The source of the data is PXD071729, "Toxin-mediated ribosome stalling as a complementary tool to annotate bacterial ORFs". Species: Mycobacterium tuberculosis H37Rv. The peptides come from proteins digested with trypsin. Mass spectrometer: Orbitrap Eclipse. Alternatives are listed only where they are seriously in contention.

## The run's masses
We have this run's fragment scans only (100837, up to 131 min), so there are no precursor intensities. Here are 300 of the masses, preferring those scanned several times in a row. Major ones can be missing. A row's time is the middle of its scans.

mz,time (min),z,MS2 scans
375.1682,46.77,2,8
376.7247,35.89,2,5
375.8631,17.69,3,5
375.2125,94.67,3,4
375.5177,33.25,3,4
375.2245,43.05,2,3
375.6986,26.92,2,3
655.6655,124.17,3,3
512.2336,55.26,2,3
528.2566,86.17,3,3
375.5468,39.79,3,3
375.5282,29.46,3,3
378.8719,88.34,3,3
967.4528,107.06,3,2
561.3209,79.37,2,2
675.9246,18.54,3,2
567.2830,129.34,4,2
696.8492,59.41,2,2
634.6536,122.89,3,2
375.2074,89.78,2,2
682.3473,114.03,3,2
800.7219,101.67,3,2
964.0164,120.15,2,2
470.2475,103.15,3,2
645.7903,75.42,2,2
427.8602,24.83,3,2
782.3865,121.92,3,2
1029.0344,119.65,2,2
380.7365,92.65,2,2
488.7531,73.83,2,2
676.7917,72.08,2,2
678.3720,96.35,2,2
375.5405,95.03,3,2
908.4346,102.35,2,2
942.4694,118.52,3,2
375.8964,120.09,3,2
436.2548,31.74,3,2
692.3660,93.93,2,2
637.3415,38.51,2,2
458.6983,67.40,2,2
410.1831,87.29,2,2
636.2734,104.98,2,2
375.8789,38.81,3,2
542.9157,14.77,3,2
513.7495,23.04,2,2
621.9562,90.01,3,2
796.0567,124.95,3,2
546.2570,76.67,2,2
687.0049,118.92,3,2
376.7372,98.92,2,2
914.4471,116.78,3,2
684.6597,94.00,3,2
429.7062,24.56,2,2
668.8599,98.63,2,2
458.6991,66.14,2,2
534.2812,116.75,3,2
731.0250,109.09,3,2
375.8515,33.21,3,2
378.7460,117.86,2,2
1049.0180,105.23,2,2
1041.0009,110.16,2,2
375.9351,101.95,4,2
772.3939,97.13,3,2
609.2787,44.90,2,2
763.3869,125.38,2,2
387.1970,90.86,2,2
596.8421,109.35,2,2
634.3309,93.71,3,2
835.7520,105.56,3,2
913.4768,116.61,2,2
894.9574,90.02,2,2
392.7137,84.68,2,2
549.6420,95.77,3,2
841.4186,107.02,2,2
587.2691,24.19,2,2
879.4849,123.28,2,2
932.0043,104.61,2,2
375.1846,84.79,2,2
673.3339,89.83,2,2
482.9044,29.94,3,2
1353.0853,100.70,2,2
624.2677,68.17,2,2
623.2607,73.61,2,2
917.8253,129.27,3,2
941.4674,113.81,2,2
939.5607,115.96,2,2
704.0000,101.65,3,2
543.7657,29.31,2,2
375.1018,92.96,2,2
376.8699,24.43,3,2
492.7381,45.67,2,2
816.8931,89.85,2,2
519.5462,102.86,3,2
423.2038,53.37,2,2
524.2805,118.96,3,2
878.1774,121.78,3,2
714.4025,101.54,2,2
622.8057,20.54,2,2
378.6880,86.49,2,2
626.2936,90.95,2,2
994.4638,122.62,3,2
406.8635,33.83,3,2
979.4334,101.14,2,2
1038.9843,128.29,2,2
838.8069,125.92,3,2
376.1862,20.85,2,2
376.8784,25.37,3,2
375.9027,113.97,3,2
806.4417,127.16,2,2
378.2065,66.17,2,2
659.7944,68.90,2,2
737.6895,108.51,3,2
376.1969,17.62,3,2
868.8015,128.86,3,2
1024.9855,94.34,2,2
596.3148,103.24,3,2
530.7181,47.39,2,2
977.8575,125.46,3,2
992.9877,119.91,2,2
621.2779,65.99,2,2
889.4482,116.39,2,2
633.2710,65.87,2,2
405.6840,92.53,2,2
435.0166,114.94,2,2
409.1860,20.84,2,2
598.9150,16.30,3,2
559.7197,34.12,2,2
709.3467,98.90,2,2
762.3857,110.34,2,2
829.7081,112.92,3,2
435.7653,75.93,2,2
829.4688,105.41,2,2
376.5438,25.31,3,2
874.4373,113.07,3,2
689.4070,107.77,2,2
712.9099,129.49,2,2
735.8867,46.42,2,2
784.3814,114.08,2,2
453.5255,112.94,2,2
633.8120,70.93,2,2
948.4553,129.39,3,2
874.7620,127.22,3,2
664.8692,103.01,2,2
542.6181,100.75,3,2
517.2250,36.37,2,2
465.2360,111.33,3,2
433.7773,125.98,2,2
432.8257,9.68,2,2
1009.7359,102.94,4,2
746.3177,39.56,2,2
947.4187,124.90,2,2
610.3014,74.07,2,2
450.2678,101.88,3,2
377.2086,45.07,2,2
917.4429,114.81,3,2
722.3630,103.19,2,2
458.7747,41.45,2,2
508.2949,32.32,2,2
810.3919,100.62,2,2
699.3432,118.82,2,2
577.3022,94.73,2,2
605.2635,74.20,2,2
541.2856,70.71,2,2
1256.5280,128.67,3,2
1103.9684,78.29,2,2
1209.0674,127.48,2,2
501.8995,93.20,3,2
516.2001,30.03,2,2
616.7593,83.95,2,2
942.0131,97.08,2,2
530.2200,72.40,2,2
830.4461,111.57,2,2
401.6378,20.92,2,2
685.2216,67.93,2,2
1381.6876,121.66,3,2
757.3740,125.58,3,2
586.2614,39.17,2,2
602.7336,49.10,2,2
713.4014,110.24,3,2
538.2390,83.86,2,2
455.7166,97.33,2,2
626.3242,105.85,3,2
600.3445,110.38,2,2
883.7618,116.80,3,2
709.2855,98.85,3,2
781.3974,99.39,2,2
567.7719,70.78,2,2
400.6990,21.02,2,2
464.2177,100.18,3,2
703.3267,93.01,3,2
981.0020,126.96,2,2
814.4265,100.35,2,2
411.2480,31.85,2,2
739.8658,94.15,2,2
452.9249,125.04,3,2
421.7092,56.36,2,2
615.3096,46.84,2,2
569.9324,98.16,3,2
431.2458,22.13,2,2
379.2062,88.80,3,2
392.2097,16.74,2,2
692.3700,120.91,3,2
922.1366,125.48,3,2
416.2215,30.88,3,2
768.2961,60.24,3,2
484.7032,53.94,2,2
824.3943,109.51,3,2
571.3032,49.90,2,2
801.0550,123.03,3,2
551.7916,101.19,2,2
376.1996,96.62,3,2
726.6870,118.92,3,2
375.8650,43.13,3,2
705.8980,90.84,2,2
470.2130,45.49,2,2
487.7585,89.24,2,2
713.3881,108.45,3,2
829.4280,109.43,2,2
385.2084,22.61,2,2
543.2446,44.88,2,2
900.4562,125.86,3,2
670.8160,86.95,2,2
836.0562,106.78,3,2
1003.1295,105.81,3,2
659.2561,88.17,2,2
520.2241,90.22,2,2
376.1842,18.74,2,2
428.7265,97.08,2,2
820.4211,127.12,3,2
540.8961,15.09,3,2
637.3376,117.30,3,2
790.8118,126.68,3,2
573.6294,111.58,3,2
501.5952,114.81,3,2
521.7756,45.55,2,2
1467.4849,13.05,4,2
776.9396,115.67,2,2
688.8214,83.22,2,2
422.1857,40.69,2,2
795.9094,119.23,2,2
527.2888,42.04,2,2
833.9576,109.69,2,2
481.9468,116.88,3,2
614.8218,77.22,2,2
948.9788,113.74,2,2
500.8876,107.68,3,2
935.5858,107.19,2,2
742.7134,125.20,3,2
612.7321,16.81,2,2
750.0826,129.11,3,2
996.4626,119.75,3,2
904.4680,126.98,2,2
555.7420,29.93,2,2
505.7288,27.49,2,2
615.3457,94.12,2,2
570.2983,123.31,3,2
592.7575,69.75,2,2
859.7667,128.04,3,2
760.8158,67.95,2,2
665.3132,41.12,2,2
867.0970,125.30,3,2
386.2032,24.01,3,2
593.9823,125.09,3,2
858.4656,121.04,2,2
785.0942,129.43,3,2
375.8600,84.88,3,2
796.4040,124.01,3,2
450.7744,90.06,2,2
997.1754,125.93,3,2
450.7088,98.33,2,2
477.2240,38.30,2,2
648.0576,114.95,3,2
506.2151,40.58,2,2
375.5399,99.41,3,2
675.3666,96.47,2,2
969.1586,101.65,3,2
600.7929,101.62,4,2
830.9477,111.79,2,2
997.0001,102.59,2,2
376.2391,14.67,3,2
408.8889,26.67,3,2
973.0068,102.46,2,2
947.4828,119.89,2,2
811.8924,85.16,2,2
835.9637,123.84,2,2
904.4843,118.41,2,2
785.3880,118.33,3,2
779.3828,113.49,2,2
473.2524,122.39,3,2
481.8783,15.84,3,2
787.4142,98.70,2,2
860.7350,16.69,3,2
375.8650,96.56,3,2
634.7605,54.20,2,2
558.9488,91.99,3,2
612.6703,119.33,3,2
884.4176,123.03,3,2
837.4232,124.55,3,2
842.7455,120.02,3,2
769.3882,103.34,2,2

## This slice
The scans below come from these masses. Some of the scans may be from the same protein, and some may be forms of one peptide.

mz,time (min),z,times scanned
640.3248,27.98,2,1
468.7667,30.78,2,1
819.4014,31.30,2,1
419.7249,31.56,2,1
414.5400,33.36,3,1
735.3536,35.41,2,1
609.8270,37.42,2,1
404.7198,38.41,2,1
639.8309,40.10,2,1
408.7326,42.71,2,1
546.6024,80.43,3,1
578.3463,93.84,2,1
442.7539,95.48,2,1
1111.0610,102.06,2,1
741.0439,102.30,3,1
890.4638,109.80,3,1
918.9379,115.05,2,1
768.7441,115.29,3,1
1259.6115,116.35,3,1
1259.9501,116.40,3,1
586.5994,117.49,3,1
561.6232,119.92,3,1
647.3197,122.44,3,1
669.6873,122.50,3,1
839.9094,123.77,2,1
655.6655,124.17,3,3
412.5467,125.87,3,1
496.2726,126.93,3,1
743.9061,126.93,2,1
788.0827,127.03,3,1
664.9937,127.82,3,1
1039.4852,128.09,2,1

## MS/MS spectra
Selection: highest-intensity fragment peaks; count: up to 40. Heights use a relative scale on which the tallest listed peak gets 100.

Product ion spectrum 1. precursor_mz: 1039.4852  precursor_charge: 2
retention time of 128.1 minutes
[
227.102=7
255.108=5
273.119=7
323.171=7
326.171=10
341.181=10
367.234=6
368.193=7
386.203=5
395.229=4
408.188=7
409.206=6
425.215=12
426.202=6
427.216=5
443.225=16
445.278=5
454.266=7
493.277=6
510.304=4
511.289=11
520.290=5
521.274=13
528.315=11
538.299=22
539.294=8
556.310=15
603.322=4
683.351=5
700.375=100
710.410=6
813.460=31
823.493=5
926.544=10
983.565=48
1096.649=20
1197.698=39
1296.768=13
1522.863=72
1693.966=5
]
Ion assignments: nothing assigned
Peptide candidates:
1) DDFAYLVDFGIASATTDEK | tentative, 60%
Protein: Serine/threonine-protein kinase PknH (pknH, P9WI71) (or a close relative), if the peptide is right
Looks chimeric with: GSQLGLPEVTLGLLPGGGGVTR, 2+, precursor 1039.58. Ions: b3 273.119, b4 386.203, b5 443.225, b6 556.310, y7 603.322, y8 700.375, y9 813.460, y10 926.544, y11 983.565, y12 1096.649, y13 1197.698, y14 1296.768, y16 1522.863

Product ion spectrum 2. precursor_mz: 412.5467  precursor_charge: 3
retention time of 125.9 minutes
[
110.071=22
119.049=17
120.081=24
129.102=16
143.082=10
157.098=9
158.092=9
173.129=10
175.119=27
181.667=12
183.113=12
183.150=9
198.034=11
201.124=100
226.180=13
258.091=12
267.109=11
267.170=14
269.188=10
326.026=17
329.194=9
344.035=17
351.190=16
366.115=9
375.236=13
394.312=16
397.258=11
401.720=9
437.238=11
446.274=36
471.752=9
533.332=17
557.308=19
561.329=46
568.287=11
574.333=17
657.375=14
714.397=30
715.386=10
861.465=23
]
Ion assignments: {"714.397": "y6", "120.081": "imm(F)", "861.465": "y7", "110.071": "imm(H)", "129.102": "a2", "657.375": "y5", "397.258": "y3", "157.098": "b2", "329.194": "y5++"}
Peptide candidates:
1) VGSMFGPYHLK | confident, 99%
Protein: Serine/threonine-protein kinase PknH (pknH, P9WI71)

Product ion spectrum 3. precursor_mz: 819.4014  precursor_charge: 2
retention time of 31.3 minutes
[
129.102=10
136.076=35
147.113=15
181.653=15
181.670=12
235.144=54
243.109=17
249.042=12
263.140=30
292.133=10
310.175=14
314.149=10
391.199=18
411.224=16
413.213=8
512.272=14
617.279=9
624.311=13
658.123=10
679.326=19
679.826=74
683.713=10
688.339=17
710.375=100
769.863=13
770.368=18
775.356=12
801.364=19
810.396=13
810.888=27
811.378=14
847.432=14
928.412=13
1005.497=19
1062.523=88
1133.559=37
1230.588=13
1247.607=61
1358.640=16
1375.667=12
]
Ion assignments: {"710.375": "y6", "1062.523": "y10", "679.826": "y13-NH3++", "1247.607": "y12", "235.144": "a2", "1133.559": "y11", "136.076": "imm(Y)", "263.140": "b2", "810.888": "precursor-NH3++", "1005.497": "y9", "679.326": "y13-H2O++", "770.368": "y14++ M+1", "391.199": "b3", "688.339": "y13++", "243.109": "int QN", "1358.640": "y13-NH3", "411.224": "y3", "147.113": "y1", "847.432": "y7", "512.272": "y4", "310.175": "y2", "1230.588": "y12-NH3", "624.311": "y12++", "769.863": "y14++", "928.412": "b9", "810.396": "precursor-H2O++", "1375.667": "y13", "314.149": "int QNA", "129.102": "y1-H2O"}
Peptide candidates:
1) VYQNAGGTHPTTTYK | confident, 99%
Protein: Immunogenic protein MPT64 (mpt64, P9WIN9)

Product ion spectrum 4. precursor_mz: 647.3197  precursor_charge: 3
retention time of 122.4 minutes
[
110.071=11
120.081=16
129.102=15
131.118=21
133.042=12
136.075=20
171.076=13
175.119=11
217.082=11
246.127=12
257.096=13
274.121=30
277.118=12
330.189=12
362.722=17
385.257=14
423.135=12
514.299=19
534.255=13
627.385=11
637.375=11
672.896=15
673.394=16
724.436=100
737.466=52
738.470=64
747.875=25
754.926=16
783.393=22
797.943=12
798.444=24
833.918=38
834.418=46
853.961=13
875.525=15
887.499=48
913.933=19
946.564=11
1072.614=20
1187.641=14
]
Ion assignments: {"724.436": "y6", "887.499": "y7", "834.418": "y14++ M+1", "833.918": "y14++", "274.121": "b2", "747.875": "y12++", "783.393": "y13++", "1072.614": "y9", "136.075": "imm(Y)", "913.933": "y15++", "514.299": "y4", "362.722": "y6++", "120.081": "imm(F)", "385.257": "y3", "1187.641": "y10", "133.042": "imm(C(cam))", "246.127": "a2", "423.135": "int C(+57.02)FD", "627.385": "y5", "175.119": "y1"}
Peptide candidates:
1) LC(+57.02)TAC(+57.02)FDGKYPIELPR | confident, 99%
Protein: Amidophosphoribosyltransferase (purF, P9WHQ7)

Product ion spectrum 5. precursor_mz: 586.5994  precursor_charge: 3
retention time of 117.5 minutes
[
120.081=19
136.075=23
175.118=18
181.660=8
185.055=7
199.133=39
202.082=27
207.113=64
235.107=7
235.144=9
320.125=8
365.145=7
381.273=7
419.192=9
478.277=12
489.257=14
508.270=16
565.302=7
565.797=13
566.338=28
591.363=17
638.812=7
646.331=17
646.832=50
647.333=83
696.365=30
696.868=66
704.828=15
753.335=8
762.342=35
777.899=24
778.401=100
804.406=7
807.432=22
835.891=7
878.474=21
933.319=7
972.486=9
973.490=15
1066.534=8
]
Ion assignments: {"207.113": "a2", "762.342": "y13++", "136.075": "imm(Y)", "807.432": "y7", "878.474": "y8", "120.081": "imm(F)", "175.118": "y1", "591.363": "y5", "508.270": "y9++", "704.828": "y12++", "478.277": "y4", "753.335": "y13-H2O++", "235.107": "b2"}
Peptide candidates:
1) SFDDYDHATDIGFVR | confident, 99%
Protein: ESX-1 secretion system protein EccE1 (eccE1, P9WJE9)
Looks chimeric with: SNYVYRPASLDQWR, 3+, precursor 585.63. Ions: b2 202.082, b3 365.145, y3 489.257, y6 804.406, y8 972.486

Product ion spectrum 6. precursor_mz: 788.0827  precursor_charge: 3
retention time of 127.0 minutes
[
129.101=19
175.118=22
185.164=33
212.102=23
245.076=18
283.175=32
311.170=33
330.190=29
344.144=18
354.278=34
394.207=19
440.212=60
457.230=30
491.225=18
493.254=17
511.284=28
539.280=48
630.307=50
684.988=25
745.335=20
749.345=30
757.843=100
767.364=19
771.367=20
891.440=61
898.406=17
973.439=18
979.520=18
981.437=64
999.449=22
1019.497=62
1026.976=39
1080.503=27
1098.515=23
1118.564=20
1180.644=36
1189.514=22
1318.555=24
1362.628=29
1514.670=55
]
Ion assignments: {"1180.644": "y11", "749.345": "b8", "511.284": "b6-CH4SO", "129.101": "y1-H2O", "979.520": "y19++"}
Peptide candidates:
1) GTVM(+15.99)GLSSFASKPIEEVIAANPK | tentative, 60%
Protein: Pre-mycofactocin synthase (mftD, P9WND7), if the peptide is right
Looks chimeric with: LHEGQTTMTVPGGVEVPVETDDIDHFGNR, 4+, precursor 788.38. Ions: y1 175.118, y4 493.254, y5 630.307, y6 745.335, b7 767.364, b8 898.406

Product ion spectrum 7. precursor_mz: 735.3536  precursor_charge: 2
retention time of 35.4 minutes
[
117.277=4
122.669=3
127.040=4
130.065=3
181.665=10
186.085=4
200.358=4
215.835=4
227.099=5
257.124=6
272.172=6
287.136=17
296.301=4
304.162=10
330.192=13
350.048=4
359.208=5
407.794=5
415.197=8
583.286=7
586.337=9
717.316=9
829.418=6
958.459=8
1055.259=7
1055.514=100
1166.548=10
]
Ion assignments: {"1055.514": "y9", "287.136": "b3", "1166.548": "y10-NH3", "586.337": "y5", "958.459": "y8", "415.197": "b4", "583.286": "y10-H2O++", "257.124": "int QQ", "272.172": "y2", "829.418": "y7", "359.208": "y3"}
Peptide candidates:
1) TGQQPEQDLNSPR | confident, 99%
Protein: Amidophosphoribosyltransferase (purF, P9WHQ7)

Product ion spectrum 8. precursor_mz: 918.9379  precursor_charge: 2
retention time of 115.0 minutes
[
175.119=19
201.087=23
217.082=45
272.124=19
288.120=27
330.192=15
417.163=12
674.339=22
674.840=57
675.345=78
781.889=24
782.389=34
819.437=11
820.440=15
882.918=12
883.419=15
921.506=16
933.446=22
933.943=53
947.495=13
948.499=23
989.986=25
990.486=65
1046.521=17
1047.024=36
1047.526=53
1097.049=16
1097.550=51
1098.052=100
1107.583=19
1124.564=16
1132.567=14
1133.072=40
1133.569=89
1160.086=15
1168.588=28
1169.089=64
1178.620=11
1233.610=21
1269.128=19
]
Ion assignments: {"1107.583": "y10", "921.506": "y9", "1178.620": "y11"}
Peptide candidates:
1) VDDEEAAWFVAVDSGVK | tentative, 60%
Protein: GCN5-related N-acetyltransferase (Rv0730, I6XW38), if the peptide is right
Looks chimeric with: TDAEAATLITSDVDERDQPFITGER, 3+, precursor 917.44. Ions: y1 175.119, b2 217.082, b3 288.120, b4 417.163, y7 819.437, y8 947.495

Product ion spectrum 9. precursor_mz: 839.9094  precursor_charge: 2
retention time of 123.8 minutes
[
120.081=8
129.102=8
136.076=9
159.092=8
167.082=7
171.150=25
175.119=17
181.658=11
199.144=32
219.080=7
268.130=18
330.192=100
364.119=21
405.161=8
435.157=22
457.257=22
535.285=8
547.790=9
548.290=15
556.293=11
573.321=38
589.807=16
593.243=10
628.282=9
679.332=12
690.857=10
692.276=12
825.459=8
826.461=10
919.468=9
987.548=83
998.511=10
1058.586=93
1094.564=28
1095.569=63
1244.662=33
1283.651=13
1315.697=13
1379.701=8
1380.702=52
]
Ion assignments: {"1058.586": "y10", "987.548": "y9", "573.321": "y5", "1244.662": "y11", "435.157": "b4", "364.119": "b3", "175.119": "y1", "1315.697": "y12", "692.276": "b6", "556.293": "y5-NH3", "405.161": "int M(+15.99)AW", "159.092": "imm(W)", "120.081": "imm(F)"}
Peptide candidates:
1) SEM(+15.99)AWAFPAVPMVAR | fairly confident, 90%
Protein: GCN5-related N-acetyltransferase (Rv0730, I6XW38)

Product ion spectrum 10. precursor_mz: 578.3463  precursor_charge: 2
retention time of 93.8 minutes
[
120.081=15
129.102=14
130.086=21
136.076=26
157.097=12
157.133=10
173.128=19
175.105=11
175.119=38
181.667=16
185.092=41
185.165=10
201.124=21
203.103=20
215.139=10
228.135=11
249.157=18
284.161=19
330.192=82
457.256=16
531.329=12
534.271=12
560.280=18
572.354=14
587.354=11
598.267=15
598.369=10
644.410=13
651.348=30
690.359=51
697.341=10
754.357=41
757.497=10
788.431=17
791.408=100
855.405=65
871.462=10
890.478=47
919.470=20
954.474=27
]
Ion assignments: {"175.119": "y1", "644.410": "y6", "531.329": "y5", "757.497": "y7"}
Peptide candidates:
1) AAQQLLVASVR | fairly confident, 90%
Protein: UPF0749 protein Rv1823 (Rv1823, P9WFG1)

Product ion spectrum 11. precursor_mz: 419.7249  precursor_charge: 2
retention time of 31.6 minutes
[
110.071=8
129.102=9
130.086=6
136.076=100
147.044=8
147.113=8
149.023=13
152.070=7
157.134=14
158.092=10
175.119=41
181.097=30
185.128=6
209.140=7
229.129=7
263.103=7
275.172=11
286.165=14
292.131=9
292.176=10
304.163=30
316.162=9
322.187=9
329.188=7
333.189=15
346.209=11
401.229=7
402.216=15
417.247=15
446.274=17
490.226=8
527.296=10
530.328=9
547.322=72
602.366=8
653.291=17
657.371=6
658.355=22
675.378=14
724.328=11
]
Ion assignments: {"136.076": "imm(Y)", "547.322": "y5", "175.119": "y1", "658.355": "y6-NH3", "446.274": "y4", "333.189": "y3", "675.378": "y6", "158.092": "y1-NH3", "316.162": "y3-NH3", "292.131": "b2", "329.188": "y6-H2O++", "229.129": "y2-NH3", "657.371": "y6-H2O"}
Peptide candidates:
1) YQTLSAR | confident, 99%
Protein: Ribonuclease VapC13 (vapC13, P9WFA1)

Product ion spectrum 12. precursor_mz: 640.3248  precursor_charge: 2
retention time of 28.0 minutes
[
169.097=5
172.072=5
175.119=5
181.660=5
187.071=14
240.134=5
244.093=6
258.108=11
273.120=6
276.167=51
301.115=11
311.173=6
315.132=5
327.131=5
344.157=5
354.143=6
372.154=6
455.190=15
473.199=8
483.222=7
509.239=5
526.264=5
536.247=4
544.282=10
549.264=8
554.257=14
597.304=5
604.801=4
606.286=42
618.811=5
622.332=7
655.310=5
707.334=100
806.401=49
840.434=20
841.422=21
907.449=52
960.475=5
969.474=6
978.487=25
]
Ion assignments: {"840.434": "y9", "544.282": "y6", "311.173": "b4", "969.474": "y10", "240.134": "b3", "175.119": "y1", "169.097": "b2", "655.310": "y7-NH3", "604.801": "y13++"}
Peptide candidates:
1) APAAQ(+0.98)PAQPGSAGR | leaning, 65%
2) APAAQPAQ(+0.98)PGSAGR | doubtful, 15%
These differ only in where the modification sits.
Protein: GCN5-related N-acetyltransferase (Rv0730, I6XW38), if the peptide is right

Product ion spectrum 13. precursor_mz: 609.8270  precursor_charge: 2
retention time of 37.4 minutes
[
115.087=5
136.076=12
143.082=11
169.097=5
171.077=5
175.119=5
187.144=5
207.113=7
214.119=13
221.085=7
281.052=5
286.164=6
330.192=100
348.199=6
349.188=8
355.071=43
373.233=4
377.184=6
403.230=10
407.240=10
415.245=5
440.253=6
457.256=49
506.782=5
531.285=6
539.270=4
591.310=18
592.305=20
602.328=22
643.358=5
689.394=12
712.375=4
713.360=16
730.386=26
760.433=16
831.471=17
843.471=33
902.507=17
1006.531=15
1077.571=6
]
Ion assignments: {"902.507": "y9", "831.471": "y8", "760.433": "y7", "689.394": "y6", "175.119": "y1", "506.782": "y10-H2O++", "171.077": "b2-H2O"}
Peptide candidates:
1) STQAAATTLAQR | fairly confident, 90%
Protein: UPF0749 protein Rv1823 (Rv1823, P9WFG1)
Looks chimeric with: AAAYLQAQGQAK, 2+, precursor 610.33. Ions: b2 143.082, b3 214.119, b4 377.184, y4 403.230, y6 602.328, y7 730.386, y8 843.471, y9 1006.531, y10 1077.571

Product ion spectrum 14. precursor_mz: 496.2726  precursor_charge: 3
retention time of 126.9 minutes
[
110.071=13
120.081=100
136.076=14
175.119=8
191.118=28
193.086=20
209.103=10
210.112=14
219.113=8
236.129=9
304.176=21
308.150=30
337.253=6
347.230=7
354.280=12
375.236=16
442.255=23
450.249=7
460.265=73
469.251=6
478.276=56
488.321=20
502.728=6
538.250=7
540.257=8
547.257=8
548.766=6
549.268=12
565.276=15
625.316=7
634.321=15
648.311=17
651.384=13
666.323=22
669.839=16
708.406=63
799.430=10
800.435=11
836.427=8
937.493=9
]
Ion assignments: {"708.406": "y6", "666.323": "b7", "304.176": "b3-H2O", "488.321": "y4", "648.311": "b7-H2O", "375.236": "y3", "565.276": "b6", "136.076": "imm(Y)", "651.384": "y5", "110.071": "imm(H)", "209.103": "b2", "175.119": "y1", "836.427": "b9", "450.249": "b5"}
Peptide candidates:
1) HAIGADTLGYISLR | confident, 99%
Protein: Amidophosphoribosyltransferase (purF, P9WHQ7)

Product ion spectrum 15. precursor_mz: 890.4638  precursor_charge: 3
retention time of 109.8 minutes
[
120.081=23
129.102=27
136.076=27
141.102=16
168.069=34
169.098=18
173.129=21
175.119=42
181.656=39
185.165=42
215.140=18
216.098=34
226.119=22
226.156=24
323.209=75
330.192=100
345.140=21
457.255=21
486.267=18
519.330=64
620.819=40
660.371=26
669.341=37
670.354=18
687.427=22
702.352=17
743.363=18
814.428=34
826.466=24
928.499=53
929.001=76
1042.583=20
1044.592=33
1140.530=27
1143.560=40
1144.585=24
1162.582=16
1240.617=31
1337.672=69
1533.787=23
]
Ion assignments: {"929.001": "b18++ M+1", "323.209": "int PPK", "1337.672": "y13", "519.330": "int PPKPV", "928.499": "b18++", "175.119": "y1", "620.819": "y12++", "1143.560": "y11", "669.341": "y13++", "216.098": "b2", "814.428": "y8", "1240.617": "y12", "1533.787": "y15", "345.140": "b3", "743.363": "b7"}
Peptide candidates:
1) SQESTLPAPPKPVPPPTMPATAMAPR | fairly confident, 90%
Protein: Serine/threonine-protein kinase PknH (pknH, P9WI71)

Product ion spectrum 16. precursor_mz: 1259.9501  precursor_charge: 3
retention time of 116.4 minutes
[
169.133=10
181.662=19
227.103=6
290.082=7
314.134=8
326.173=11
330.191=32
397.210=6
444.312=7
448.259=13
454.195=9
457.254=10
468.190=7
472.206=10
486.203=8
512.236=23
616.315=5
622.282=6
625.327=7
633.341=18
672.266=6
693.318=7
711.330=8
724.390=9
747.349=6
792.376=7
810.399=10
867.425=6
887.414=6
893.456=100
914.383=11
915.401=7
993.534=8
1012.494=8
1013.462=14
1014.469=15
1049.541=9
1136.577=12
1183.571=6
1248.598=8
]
Ion assignments: {"893.456": "y8", "512.236": "int PVEAD", "633.341": "y6", "1014.469": "b9 M+1", "1013.462": "b9", "448.259": "y4", "1136.577": "y11", "326.173": "int PVE", "472.206": "int PESGT", "1049.541": "y10", "486.203": "b4", "314.134": "int PES", "1248.598": "y12-NH3", "290.082": "b2", "468.190": "b4-H2O", "397.210": "int PVEA", "227.103": "int PE", "1183.571": "b11", "616.315": "y6-NH3"}
Peptide candidates:
1) EC(+57.02)PVEADLVIGVPESGTPAAVGYAQESGVPYGQGLMK via the M+2 peak | fairly confident, 85%
Protein: Amidophosphoribosyltransferase (purF, P9WHQ7)

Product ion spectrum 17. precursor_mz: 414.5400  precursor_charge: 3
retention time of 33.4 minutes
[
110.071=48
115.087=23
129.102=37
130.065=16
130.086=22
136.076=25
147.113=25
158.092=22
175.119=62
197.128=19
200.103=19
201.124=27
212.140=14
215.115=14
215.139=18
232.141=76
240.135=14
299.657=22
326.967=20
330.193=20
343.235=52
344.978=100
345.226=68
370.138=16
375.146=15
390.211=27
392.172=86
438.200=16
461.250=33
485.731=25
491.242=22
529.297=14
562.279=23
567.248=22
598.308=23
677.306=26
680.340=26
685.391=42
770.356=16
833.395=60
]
Ion assignments: {"392.172": "y3", "232.141": "y2", "175.119": "y1", "833.395": "y8", "110.071": "imm(H)", "677.306": "y6", "680.340": "b7", "485.731": "y9++", "562.279": "y5", "491.242": "y4", "158.092": "y1-NH3", "375.146": "y3-NH3", "215.115": "y2-NH3"}
Peptide candidates:
1) LASHGVDAVC(+57.02)GR | confident, 99%
Protein: ESX-1 secretion system protein EccE1 (eccE1, P9WJE9)

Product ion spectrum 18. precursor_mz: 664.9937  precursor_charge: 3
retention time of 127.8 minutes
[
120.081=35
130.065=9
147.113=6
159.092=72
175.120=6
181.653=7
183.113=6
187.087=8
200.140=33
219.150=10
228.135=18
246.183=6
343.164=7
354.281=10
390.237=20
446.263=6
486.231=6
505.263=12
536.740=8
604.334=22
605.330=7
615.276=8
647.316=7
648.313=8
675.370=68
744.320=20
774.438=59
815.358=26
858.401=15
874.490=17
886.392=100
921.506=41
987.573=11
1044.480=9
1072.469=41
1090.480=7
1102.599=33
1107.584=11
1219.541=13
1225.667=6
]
Ion assignments: {"886.392": "b8", "159.092": "imm(W)", "675.370": "y7", "774.438": "y8", "1072.469": "b9", "921.506": "y9", "120.081": "imm(F)", "815.358": "b7", "604.334": "y6", "744.320": "b6", "390.237": "y4", "858.401": "a8", "1219.541": "b10", "505.263": "y5", "1107.584": "y10", "1044.480": "a9", "615.276": "b5", "536.740": "b9++", "246.183": "y2", "486.231": "b4", "147.113": "y1"}
Peptide candidates:
1) RVDDEEAAWFVAVDSGVK | confident, 99%
Protein: GCN5-related N-acetyltransferase (Rv0730, I6XW38)
Looks chimeric with: NLDLDSIIAEVK, 2+, precursor 665.37. Ions: b2 228.135, b3 343.164, y4 446.263, y8 874.490, y9 987.573, y10 1102.599

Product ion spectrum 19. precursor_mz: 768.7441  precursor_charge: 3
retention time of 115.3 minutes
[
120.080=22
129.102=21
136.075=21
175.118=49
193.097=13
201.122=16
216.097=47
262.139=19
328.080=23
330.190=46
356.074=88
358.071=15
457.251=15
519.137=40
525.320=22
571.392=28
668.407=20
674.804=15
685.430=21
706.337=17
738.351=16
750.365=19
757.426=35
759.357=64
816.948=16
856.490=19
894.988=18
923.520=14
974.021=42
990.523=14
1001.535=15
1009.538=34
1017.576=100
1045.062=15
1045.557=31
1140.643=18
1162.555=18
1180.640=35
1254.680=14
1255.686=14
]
Ion assignments: {"175.118": "y1", "216.097": "b2", "974.021": "y21++", "757.426": "y8", "1009.538": "y22++", "1045.557": "y23++ M+1", "856.490": "y9", "1140.643": "y12", "894.988": "y19++", "816.948": "y17++", "1045.062": "y23++", "1255.686": "y13 M+1", "1254.680": "y13"}
Peptide candidates:
1) NTAAGTGVALGHNGNLVNAAALAAR | fairly confident, 90%
Protein: Amidophosphoribosyltransferase (purF, P9WHQ7)

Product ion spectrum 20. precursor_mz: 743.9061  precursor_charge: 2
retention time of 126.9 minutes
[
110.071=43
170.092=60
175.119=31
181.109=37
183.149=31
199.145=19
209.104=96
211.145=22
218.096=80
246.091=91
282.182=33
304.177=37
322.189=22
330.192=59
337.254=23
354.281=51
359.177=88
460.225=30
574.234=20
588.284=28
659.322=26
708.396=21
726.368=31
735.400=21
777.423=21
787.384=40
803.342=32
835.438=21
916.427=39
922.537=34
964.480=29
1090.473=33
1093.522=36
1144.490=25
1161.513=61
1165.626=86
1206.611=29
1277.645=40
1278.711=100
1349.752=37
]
Same neutral mass as scan 14, at another charge and at about the same time. Shared peaks include scan 14's b2, y1 and y6.
Ion assignments: {"1278.711": "y12", "209.104": "b2", "1165.626": "y11", "110.071": "imm(H)", "304.177": "b3-H2O", "1349.752": "y13", "181.109": "a2", "922.537": "y8", "175.119": "y1", "322.189": "b3", "708.396": "y6", "735.400": "precursor-NH3++"}
Peptide candidates:
1) HAIGADTLGYISLR | fairly confident, 90%
Protein: Amidophosphoribosyltransferase (purF, P9WHQ7)

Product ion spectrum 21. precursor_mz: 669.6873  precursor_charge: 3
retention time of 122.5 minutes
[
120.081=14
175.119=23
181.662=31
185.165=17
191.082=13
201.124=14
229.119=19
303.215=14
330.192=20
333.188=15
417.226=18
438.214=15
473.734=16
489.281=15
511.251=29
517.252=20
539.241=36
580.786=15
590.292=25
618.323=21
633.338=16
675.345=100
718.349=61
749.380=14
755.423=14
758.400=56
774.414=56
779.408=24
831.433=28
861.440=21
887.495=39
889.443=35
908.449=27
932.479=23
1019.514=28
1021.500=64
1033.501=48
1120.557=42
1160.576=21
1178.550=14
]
Ion assignments: {"675.345": "y6", "1021.500": "b10", "774.414": "y7", "1120.557": "b11", "887.495": "y8", "539.241": "b4", "511.251": "b10++", "908.449": "b18-NH3++", "175.119": "y1", "618.323": "y5", "473.734": "b9-H2O++", "438.214": "b8-H2O++", "489.281": "y4", "201.124": "int TV", "749.380": "b6"}
Peptide candidates:
1) HC(+57.02)QLPIGSAGVLVGETVNR | confident, 99%
Protein: ESX-1 secretion system protein EccE1 (eccE1, P9WJE9)

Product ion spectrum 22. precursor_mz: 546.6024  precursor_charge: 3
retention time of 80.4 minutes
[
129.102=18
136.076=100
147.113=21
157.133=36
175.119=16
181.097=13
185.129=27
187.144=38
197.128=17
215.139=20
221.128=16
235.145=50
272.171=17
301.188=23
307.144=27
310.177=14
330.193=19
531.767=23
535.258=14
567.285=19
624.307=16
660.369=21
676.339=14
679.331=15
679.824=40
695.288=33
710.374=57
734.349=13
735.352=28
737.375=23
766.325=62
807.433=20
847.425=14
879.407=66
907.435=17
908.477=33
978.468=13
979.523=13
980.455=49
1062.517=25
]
Same neutral mass as scan 3, at another charge, but 49 min later. Recurring here: scan 3's y1, y2, y6, y7, y10 and y12++.
Ion assignments: {"136.076": "imm(Y)", "710.374": "y6", "235.145": "a2", "679.824": "y13-NH3++", "1062.517": "y10", "531.767": "y10++", "147.113": "y1", "567.285": "y11++", "129.102": "y1-H2O", "624.307": "y12++", "679.331": "y13-H2O++", "847.425": "y7", "310.177": "y2"}
Peptide candidates:
1) VYQNAGGTHPTTTYK | confident, 99%
Protein: Immunogenic protein MPT64 (mpt64, P9WIN9)
Looks chimeric with: ITLAC(+57.02)EVC(+57.02)K, 2+, precursor 547.27. Ions: b2 215.139, y2 307.144, y4 535.258, y5 695.288, y6 766.325, y7 879.407, y8 980.455

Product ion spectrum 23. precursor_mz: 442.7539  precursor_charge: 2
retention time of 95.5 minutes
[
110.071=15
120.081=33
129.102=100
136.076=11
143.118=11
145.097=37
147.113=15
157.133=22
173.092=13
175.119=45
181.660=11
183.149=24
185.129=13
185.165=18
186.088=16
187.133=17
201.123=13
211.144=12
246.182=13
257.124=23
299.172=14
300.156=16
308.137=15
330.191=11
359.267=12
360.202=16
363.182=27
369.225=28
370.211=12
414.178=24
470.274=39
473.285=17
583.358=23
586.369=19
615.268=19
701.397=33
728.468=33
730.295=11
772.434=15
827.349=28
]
Ion assignments: {"175.119": "y1", "470.274": "y4", "120.081": "imm(F)", "369.225": "y3", "583.358": "y5"}
Peptide candidates:
1) FGPLTPPR | confident, 98%
Protein: Serine/threonine-protein kinase PknH (pknH, P9WI71)
Looks chimeric with: TAVLDPDHDGMR, 3+, precursor 442.87. Ions: b2 173.092, y3 363.182, y5 615.268, y6 730.295, y7 827.349

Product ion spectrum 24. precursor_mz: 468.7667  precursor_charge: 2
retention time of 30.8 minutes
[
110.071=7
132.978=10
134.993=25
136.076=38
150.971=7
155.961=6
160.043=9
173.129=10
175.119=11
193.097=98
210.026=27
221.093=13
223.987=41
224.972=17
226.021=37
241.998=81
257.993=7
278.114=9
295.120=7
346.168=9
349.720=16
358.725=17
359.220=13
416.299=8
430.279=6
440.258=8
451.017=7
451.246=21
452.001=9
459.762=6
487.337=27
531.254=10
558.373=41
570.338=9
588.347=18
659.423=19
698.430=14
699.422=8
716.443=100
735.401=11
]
Ion assignments: {"716.443": "y7", "193.097": "a2", "558.373": "y5", "136.076": "imm(Y)", "487.337": "y4", "659.423": "y6", "358.725": "y7++", "349.720": "y7-H2O++", "698.430": "y7-H2O", "221.093": "b2", "278.114": "b3", "416.299": "y3", "440.258": "y8++", "699.422": "y7-NH3", "459.762": "precursor-H2O++"}
Peptide candidates:
1) GYGTAALRK | confident, 99%
Protein: GCN5-related N-acetyltransferase (Rv0730, I6XW38)

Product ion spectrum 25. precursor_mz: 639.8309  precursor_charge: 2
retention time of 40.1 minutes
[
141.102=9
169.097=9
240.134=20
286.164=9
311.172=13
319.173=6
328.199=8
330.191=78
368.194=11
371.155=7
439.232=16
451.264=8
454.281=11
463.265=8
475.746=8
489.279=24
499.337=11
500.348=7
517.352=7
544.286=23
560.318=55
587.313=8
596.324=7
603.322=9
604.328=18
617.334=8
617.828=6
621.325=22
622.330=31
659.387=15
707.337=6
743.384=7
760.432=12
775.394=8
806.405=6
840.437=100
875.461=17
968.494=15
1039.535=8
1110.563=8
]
Ion assignments: {"840.437": "y9", "544.286": "y6", "240.134": "b3", "439.232": "b5", "968.494": "y10", "311.172": "b4", "368.194": "int PAAQ", "169.097": "b2", "141.102": "a2", "475.746": "y10-H2O++", "1039.535": "y11", "1110.563": "y12", "743.384": "y8"}
Peptide candidates:
1) APAAQPAQPGSAGR | fairly confident, 90%
Protein: GCN5-related N-acetyltransferase (Rv0730, I6XW38)

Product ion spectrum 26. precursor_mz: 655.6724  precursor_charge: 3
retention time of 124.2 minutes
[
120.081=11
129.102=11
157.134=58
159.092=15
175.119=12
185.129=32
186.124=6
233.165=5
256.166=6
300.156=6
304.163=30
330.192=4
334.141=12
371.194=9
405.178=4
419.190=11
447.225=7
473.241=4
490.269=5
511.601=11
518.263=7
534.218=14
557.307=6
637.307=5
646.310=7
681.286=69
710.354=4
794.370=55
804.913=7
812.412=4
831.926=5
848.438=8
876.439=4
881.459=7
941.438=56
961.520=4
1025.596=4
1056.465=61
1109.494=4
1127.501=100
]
Ion assignments: {"159.092": "imm(W)", "175.119": "y1", "848.438": "y8", "804.913": "y15++", "557.307": "y5", "961.520": "y9"}
Peptide candidates:
1) VAWPNATTYLGPHPGIDR | fairly confident, 90%
Protein: ESX-1 secretion system protein EccE1 (eccE1, P9WJE9)

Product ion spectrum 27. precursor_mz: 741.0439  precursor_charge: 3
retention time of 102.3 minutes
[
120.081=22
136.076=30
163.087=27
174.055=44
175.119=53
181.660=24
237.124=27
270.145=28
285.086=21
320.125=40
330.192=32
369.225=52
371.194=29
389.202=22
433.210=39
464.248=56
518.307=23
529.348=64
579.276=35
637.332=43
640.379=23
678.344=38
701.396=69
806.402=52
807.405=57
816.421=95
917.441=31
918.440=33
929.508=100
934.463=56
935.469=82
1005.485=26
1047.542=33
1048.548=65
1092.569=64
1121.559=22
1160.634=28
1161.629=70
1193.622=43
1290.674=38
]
Ion assignments: {"175.119": "y1", "369.225": "y3", "637.332": "y12-H2O++", "136.076": "imm(Y)", "270.145": "a3", "640.379": "y6"}
Peptide candidates:
1) EAPYELNITSATYQSAIPPR | tentative, 60%
Protein: Immunogenic protein MPT64 (mpt64, P9WIN9), if the peptide is right
Looks chimeric with: SSITYIDGDAGILR, 2+, precursor 740.89. Ions: b4 389.202, y5 529.348, y7 701.396, y8 816.421, y9 929.508, y10 1092.569, y11 1193.622

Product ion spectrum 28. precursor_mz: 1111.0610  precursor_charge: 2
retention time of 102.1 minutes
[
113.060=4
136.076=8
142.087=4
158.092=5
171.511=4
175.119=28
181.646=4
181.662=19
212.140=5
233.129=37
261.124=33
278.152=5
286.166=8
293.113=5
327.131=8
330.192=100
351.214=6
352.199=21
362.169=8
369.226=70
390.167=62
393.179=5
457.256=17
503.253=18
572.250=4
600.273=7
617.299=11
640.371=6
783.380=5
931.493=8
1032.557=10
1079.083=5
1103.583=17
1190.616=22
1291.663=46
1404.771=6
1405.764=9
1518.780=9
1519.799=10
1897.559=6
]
Ion assignments: {"369.226": "y3", "390.167": "int PYE", "1291.663": "y12", "175.119": "y1", "1190.616": "y11", "352.199": "y3-NH3", "503.253": "int PYEL", "1103.583": "y10", "1032.557": "y9", "1518.780": "y14", "1405.764": "y13 M+1", "931.493": "y8", "136.076": "imm(Y)", "1404.771": "y13", "351.214": "y3-H2O", "640.371": "y6", "393.179": "int TYQ", "158.092": "y1-NH3"}
Peptide candidates:
1) EAPYELNITSATYQSAIPPR | confident, 99%
Protein: Immunogenic protein MPT64 (mpt64, P9WIN9)

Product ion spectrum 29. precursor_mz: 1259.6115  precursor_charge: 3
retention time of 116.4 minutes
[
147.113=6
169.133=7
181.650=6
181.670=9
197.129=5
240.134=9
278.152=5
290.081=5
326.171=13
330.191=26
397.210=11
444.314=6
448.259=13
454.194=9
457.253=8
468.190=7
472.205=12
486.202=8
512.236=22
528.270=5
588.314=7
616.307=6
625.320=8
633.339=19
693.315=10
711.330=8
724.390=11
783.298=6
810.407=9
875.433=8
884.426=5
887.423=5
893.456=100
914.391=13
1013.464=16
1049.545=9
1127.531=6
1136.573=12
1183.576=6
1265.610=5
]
Ion assignments: {"893.456": "y8", "512.236": "int PVEAD", "633.339": "y6", "1013.464": "b9", "326.171": "int PVE", "914.391": "b8", "448.259": "y4", "1136.573": "y11", "472.205": "int PESGT", "397.210": "int PVEA", "240.134": "int PAA", "1049.545": "y10", "625.320": "int PVEADL", "486.202": "b4", "169.133": "int PV-CO", "468.190": "b4-H2O", "1183.576": "b11", "783.298": "b7-H2O", "616.307": "y6-NH3", "147.113": "y1", "1265.610": "y12", "278.152": "y2", "197.129": "int PV", "290.081": "b2"}
Peptide candidates:
1) EC(+57.02)PVEADLVIGVPESGTPAAVGYAQESGVPYGQGLMK via the M+1 peak | fairly confident, 90%
Protein: Amidophosphoribosyltransferase (purF, P9WHQ7)

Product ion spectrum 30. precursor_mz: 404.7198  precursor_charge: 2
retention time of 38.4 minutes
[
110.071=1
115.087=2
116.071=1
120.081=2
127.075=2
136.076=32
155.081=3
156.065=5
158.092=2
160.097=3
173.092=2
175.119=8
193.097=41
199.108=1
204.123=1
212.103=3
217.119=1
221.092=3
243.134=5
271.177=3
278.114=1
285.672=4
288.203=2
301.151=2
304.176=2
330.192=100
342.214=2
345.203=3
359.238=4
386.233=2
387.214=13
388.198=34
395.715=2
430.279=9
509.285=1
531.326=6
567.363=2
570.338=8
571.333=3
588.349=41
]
Against scan 24, this peptide measures about 128.09 Da lighter. Shared peaks include scan 24's b2 and b3. Shifted by that mass: scan 24's y3 to 288.203 (y2 here), y4 to 359.238 (y3 here), y5 to 430.279 (y4 here), y6 to 531.326 (y5 here), y7 to 588.349 (y6 here).
Ion assignments: {"193.097": "a2", "588.349": "y6", "136.076": "imm(Y)", "430.279": "y4", "175.119": "y1", "570.338": "y6-H2O", "531.326": "y5", "359.238": "y3", "285.672": "y6-H2O++", "221.092": "b2", "271.177": "y2-NH3", "155.081": "int TA-H2O", "301.151": "int GTAA", "395.715": "precursor-H2O++", "173.092": "int TA", "288.203": "y2", "342.214": "y3-NH3", "158.092": "y1-NH3", "278.114": "b3"}
Peptide candidates:
1) GYGTAALR | confident, 99%
Protein: GCN5-related N-acetyltransferase (Rv0730, I6XW38)

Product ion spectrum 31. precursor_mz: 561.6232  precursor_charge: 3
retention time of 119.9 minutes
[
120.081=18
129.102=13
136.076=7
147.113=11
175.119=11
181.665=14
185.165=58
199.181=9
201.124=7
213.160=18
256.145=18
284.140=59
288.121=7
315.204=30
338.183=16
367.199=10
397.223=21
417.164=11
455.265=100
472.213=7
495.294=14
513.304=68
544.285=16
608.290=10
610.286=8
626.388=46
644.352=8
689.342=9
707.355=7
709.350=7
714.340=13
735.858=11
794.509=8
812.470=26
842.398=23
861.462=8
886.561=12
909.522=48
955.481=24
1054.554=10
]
Ion assignments: {"185.165": "a2", "955.481": "y7", "842.398": "y6", "213.160": "b2", "714.340": "y5", "175.119": "y1", "735.858": "y12++", "417.164": "int TDAE", "1054.554": "y8", "472.213": "y3", "288.121": "int TDA"}
Peptide candidates:
1) LVTDAEVLQEIC(+57.02)HR | confident, 99%
Protein: Ribonuclease VapC13 (vapC13, P9WFA1)
Looks chimeric with: VLPWIPTPAK, 2+, precursor 561.34. Ions: y1 147.113, y3 315.204, y5 513.304, y6 626.388, y7 812.470, y8 909.522

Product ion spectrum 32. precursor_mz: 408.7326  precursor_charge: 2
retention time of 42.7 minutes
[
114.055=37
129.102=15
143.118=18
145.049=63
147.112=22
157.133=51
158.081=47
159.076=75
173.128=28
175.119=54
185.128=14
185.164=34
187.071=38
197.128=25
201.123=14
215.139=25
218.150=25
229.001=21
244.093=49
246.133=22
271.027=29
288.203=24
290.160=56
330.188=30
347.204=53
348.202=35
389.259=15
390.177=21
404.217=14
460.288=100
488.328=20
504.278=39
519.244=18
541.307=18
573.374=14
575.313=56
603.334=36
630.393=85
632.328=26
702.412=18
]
Ion assignments: {"460.288": "y4", "630.393": "y6", "159.076": "a2", "175.119": "y1", "347.204": "y3", "244.093": "b3", "187.071": "b2", "573.374": "y5"}
Peptide candidates:
1) DAGLIATR | confident, 99%
Protein: Amidophosphoribosyltransferase (purF, P9WHQ7)

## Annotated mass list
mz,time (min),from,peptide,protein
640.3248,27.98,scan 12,APAAQ(+0.98)PAQPGSAGR (uncertain),"GCN5-related N-acetyltransferase (I6XW38), if the peptide is right"
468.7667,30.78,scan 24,GYGTAALRK,GCN5-related N-acetyltransferase (I6XW38)
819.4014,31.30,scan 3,VYQNAGGTHPTTTYK,mpt64
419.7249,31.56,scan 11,YQTLSAR,vapC13
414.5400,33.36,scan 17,LASHGVDAVC(+57.02)GR,eccE1
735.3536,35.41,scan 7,TGQQPEQDLNSPR,purF
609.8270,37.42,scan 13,STQAAATTLAQR,Rv1823
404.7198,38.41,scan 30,GYGTAALR,GCN5-related N-acetyltransferase (I6XW38)
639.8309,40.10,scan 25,APAAQPAQPGSAGR,GCN5-related N-acetyltransferase (I6XW38)
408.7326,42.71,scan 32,DAGLIATR,purF
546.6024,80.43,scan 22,VYQNAGGTHPTTTYK,mpt64
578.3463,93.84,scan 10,AAQQLLVASVR,Rv1823
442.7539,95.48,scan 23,FGPLTPPR,pknH
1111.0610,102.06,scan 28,EAPYELNITSATYQSAIPPR,mpt64
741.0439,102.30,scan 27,EAPYELNITSATYQSAIPPR (uncertain),"mpt64, if the peptide is right"
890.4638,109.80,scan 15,SQESTLPAPPKPVPPPTMPATAMAPR,pknH
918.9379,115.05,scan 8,VDDEEAAWFVAVDSGVK (uncertain),"GCN5-related N-acetyltransferase (I6XW38), if the peptide is right"
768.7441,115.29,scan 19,NTAAGTGVALGHNGNLVNAAALAAR,purF
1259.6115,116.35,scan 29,EC(+57.02)PVEADLVIGVPESGTPAAVGYAQESGVPYGQGLMK via the M+1 peak,purF
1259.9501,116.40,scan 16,EC(+57.02)PVEADLVIGVPESGTPAAVGYAQESGVPYGQGLMK via the M+2 peak,purF
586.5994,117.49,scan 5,SFDDYDHATDIGFVR,eccE1
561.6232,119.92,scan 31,LVTDAEVLQEIC(+57.02)HR,vapC13
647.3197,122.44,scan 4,LC(+57.02)TAC(+57.02)FDGKYPIELPR,purF
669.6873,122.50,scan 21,HC(+57.02)QLPIGSAGVLVGETVNR,eccE1
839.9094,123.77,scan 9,SEM(+15.99)AWAFPAVPMVAR,GCN5-related N-acetyltransferase (I6XW38)
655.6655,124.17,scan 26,VAWPNATTYLGPHPGIDR,eccE1
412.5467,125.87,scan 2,VGSMFGPYHLK,pknH
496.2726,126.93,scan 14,HAIGADTLGYISLR,purF
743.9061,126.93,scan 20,HAIGADTLGYISLR,purF
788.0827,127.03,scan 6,GTVM(+15.99)GLSSFASKPIEEVIAANPK (uncertain),"mftD, if the peptide is right"
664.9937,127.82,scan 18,RVDDEEAAWFVAVDSGVK,GCN5-related N-acetyltransferase (I6XW38)
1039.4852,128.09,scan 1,DDFAYLVDFGIASATTDEK (uncertain),"pknH (or a close relative), if the peptide is right"

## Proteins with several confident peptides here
- Scans 2, 15 and 23: 3 peptides of Serine/threonine-protein kinase PknH (pknH, P9WI71). These scans cover residues 9-19, 108-115 and 291-316 of its 626 residues. Scan 1 may belong here too.
- Scans 3, 22 and 28: 2 peptides of Immunogenic protein MPT64 (mpt64, P9WIN9). These scans cover residues 88-107 and 116-130 of its 228 residues. Scan 27 may belong here too.
- Scans 4, 7, 14, 16, 19, 20, 29 and 32: 6 peptides of Amidophosphoribosyltransferase (purF, P9WHQ7). These scans cover residues 20-32, 125-149, 152-159, 309-345, 451-464 and 477-492 of its 527 residues.
- Scans 5, 17, 21 and 26: 4 peptides of ESX-1 secretion system protein EccE1 (eccE1, P9WJE9). These scans cover residues 223-249, 333-351 and 410-427 of its 462 residues.
- Scans 9, 18, 24, 25 and 30: 5 peptides of GCN5-related N-acetyltransferase (Rv0730, I6XW38). These scans cover residues 159-176, 203-211 and 214-242 of its 242 residues. Scans 8 and 12 may belong here too.
- Scans 10 and 13: 2 peptides of UPF0749 protein Rv1823 (Rv1823, P9WFG1). These scans cover residues 99-121 of its 307 residues.
- Scans 11 and 31: 2 peptides of Ribonuclease VapC13 (vapC13, P9WFA1). These scans cover residues 37-50 and 92-98 of its 131 residues.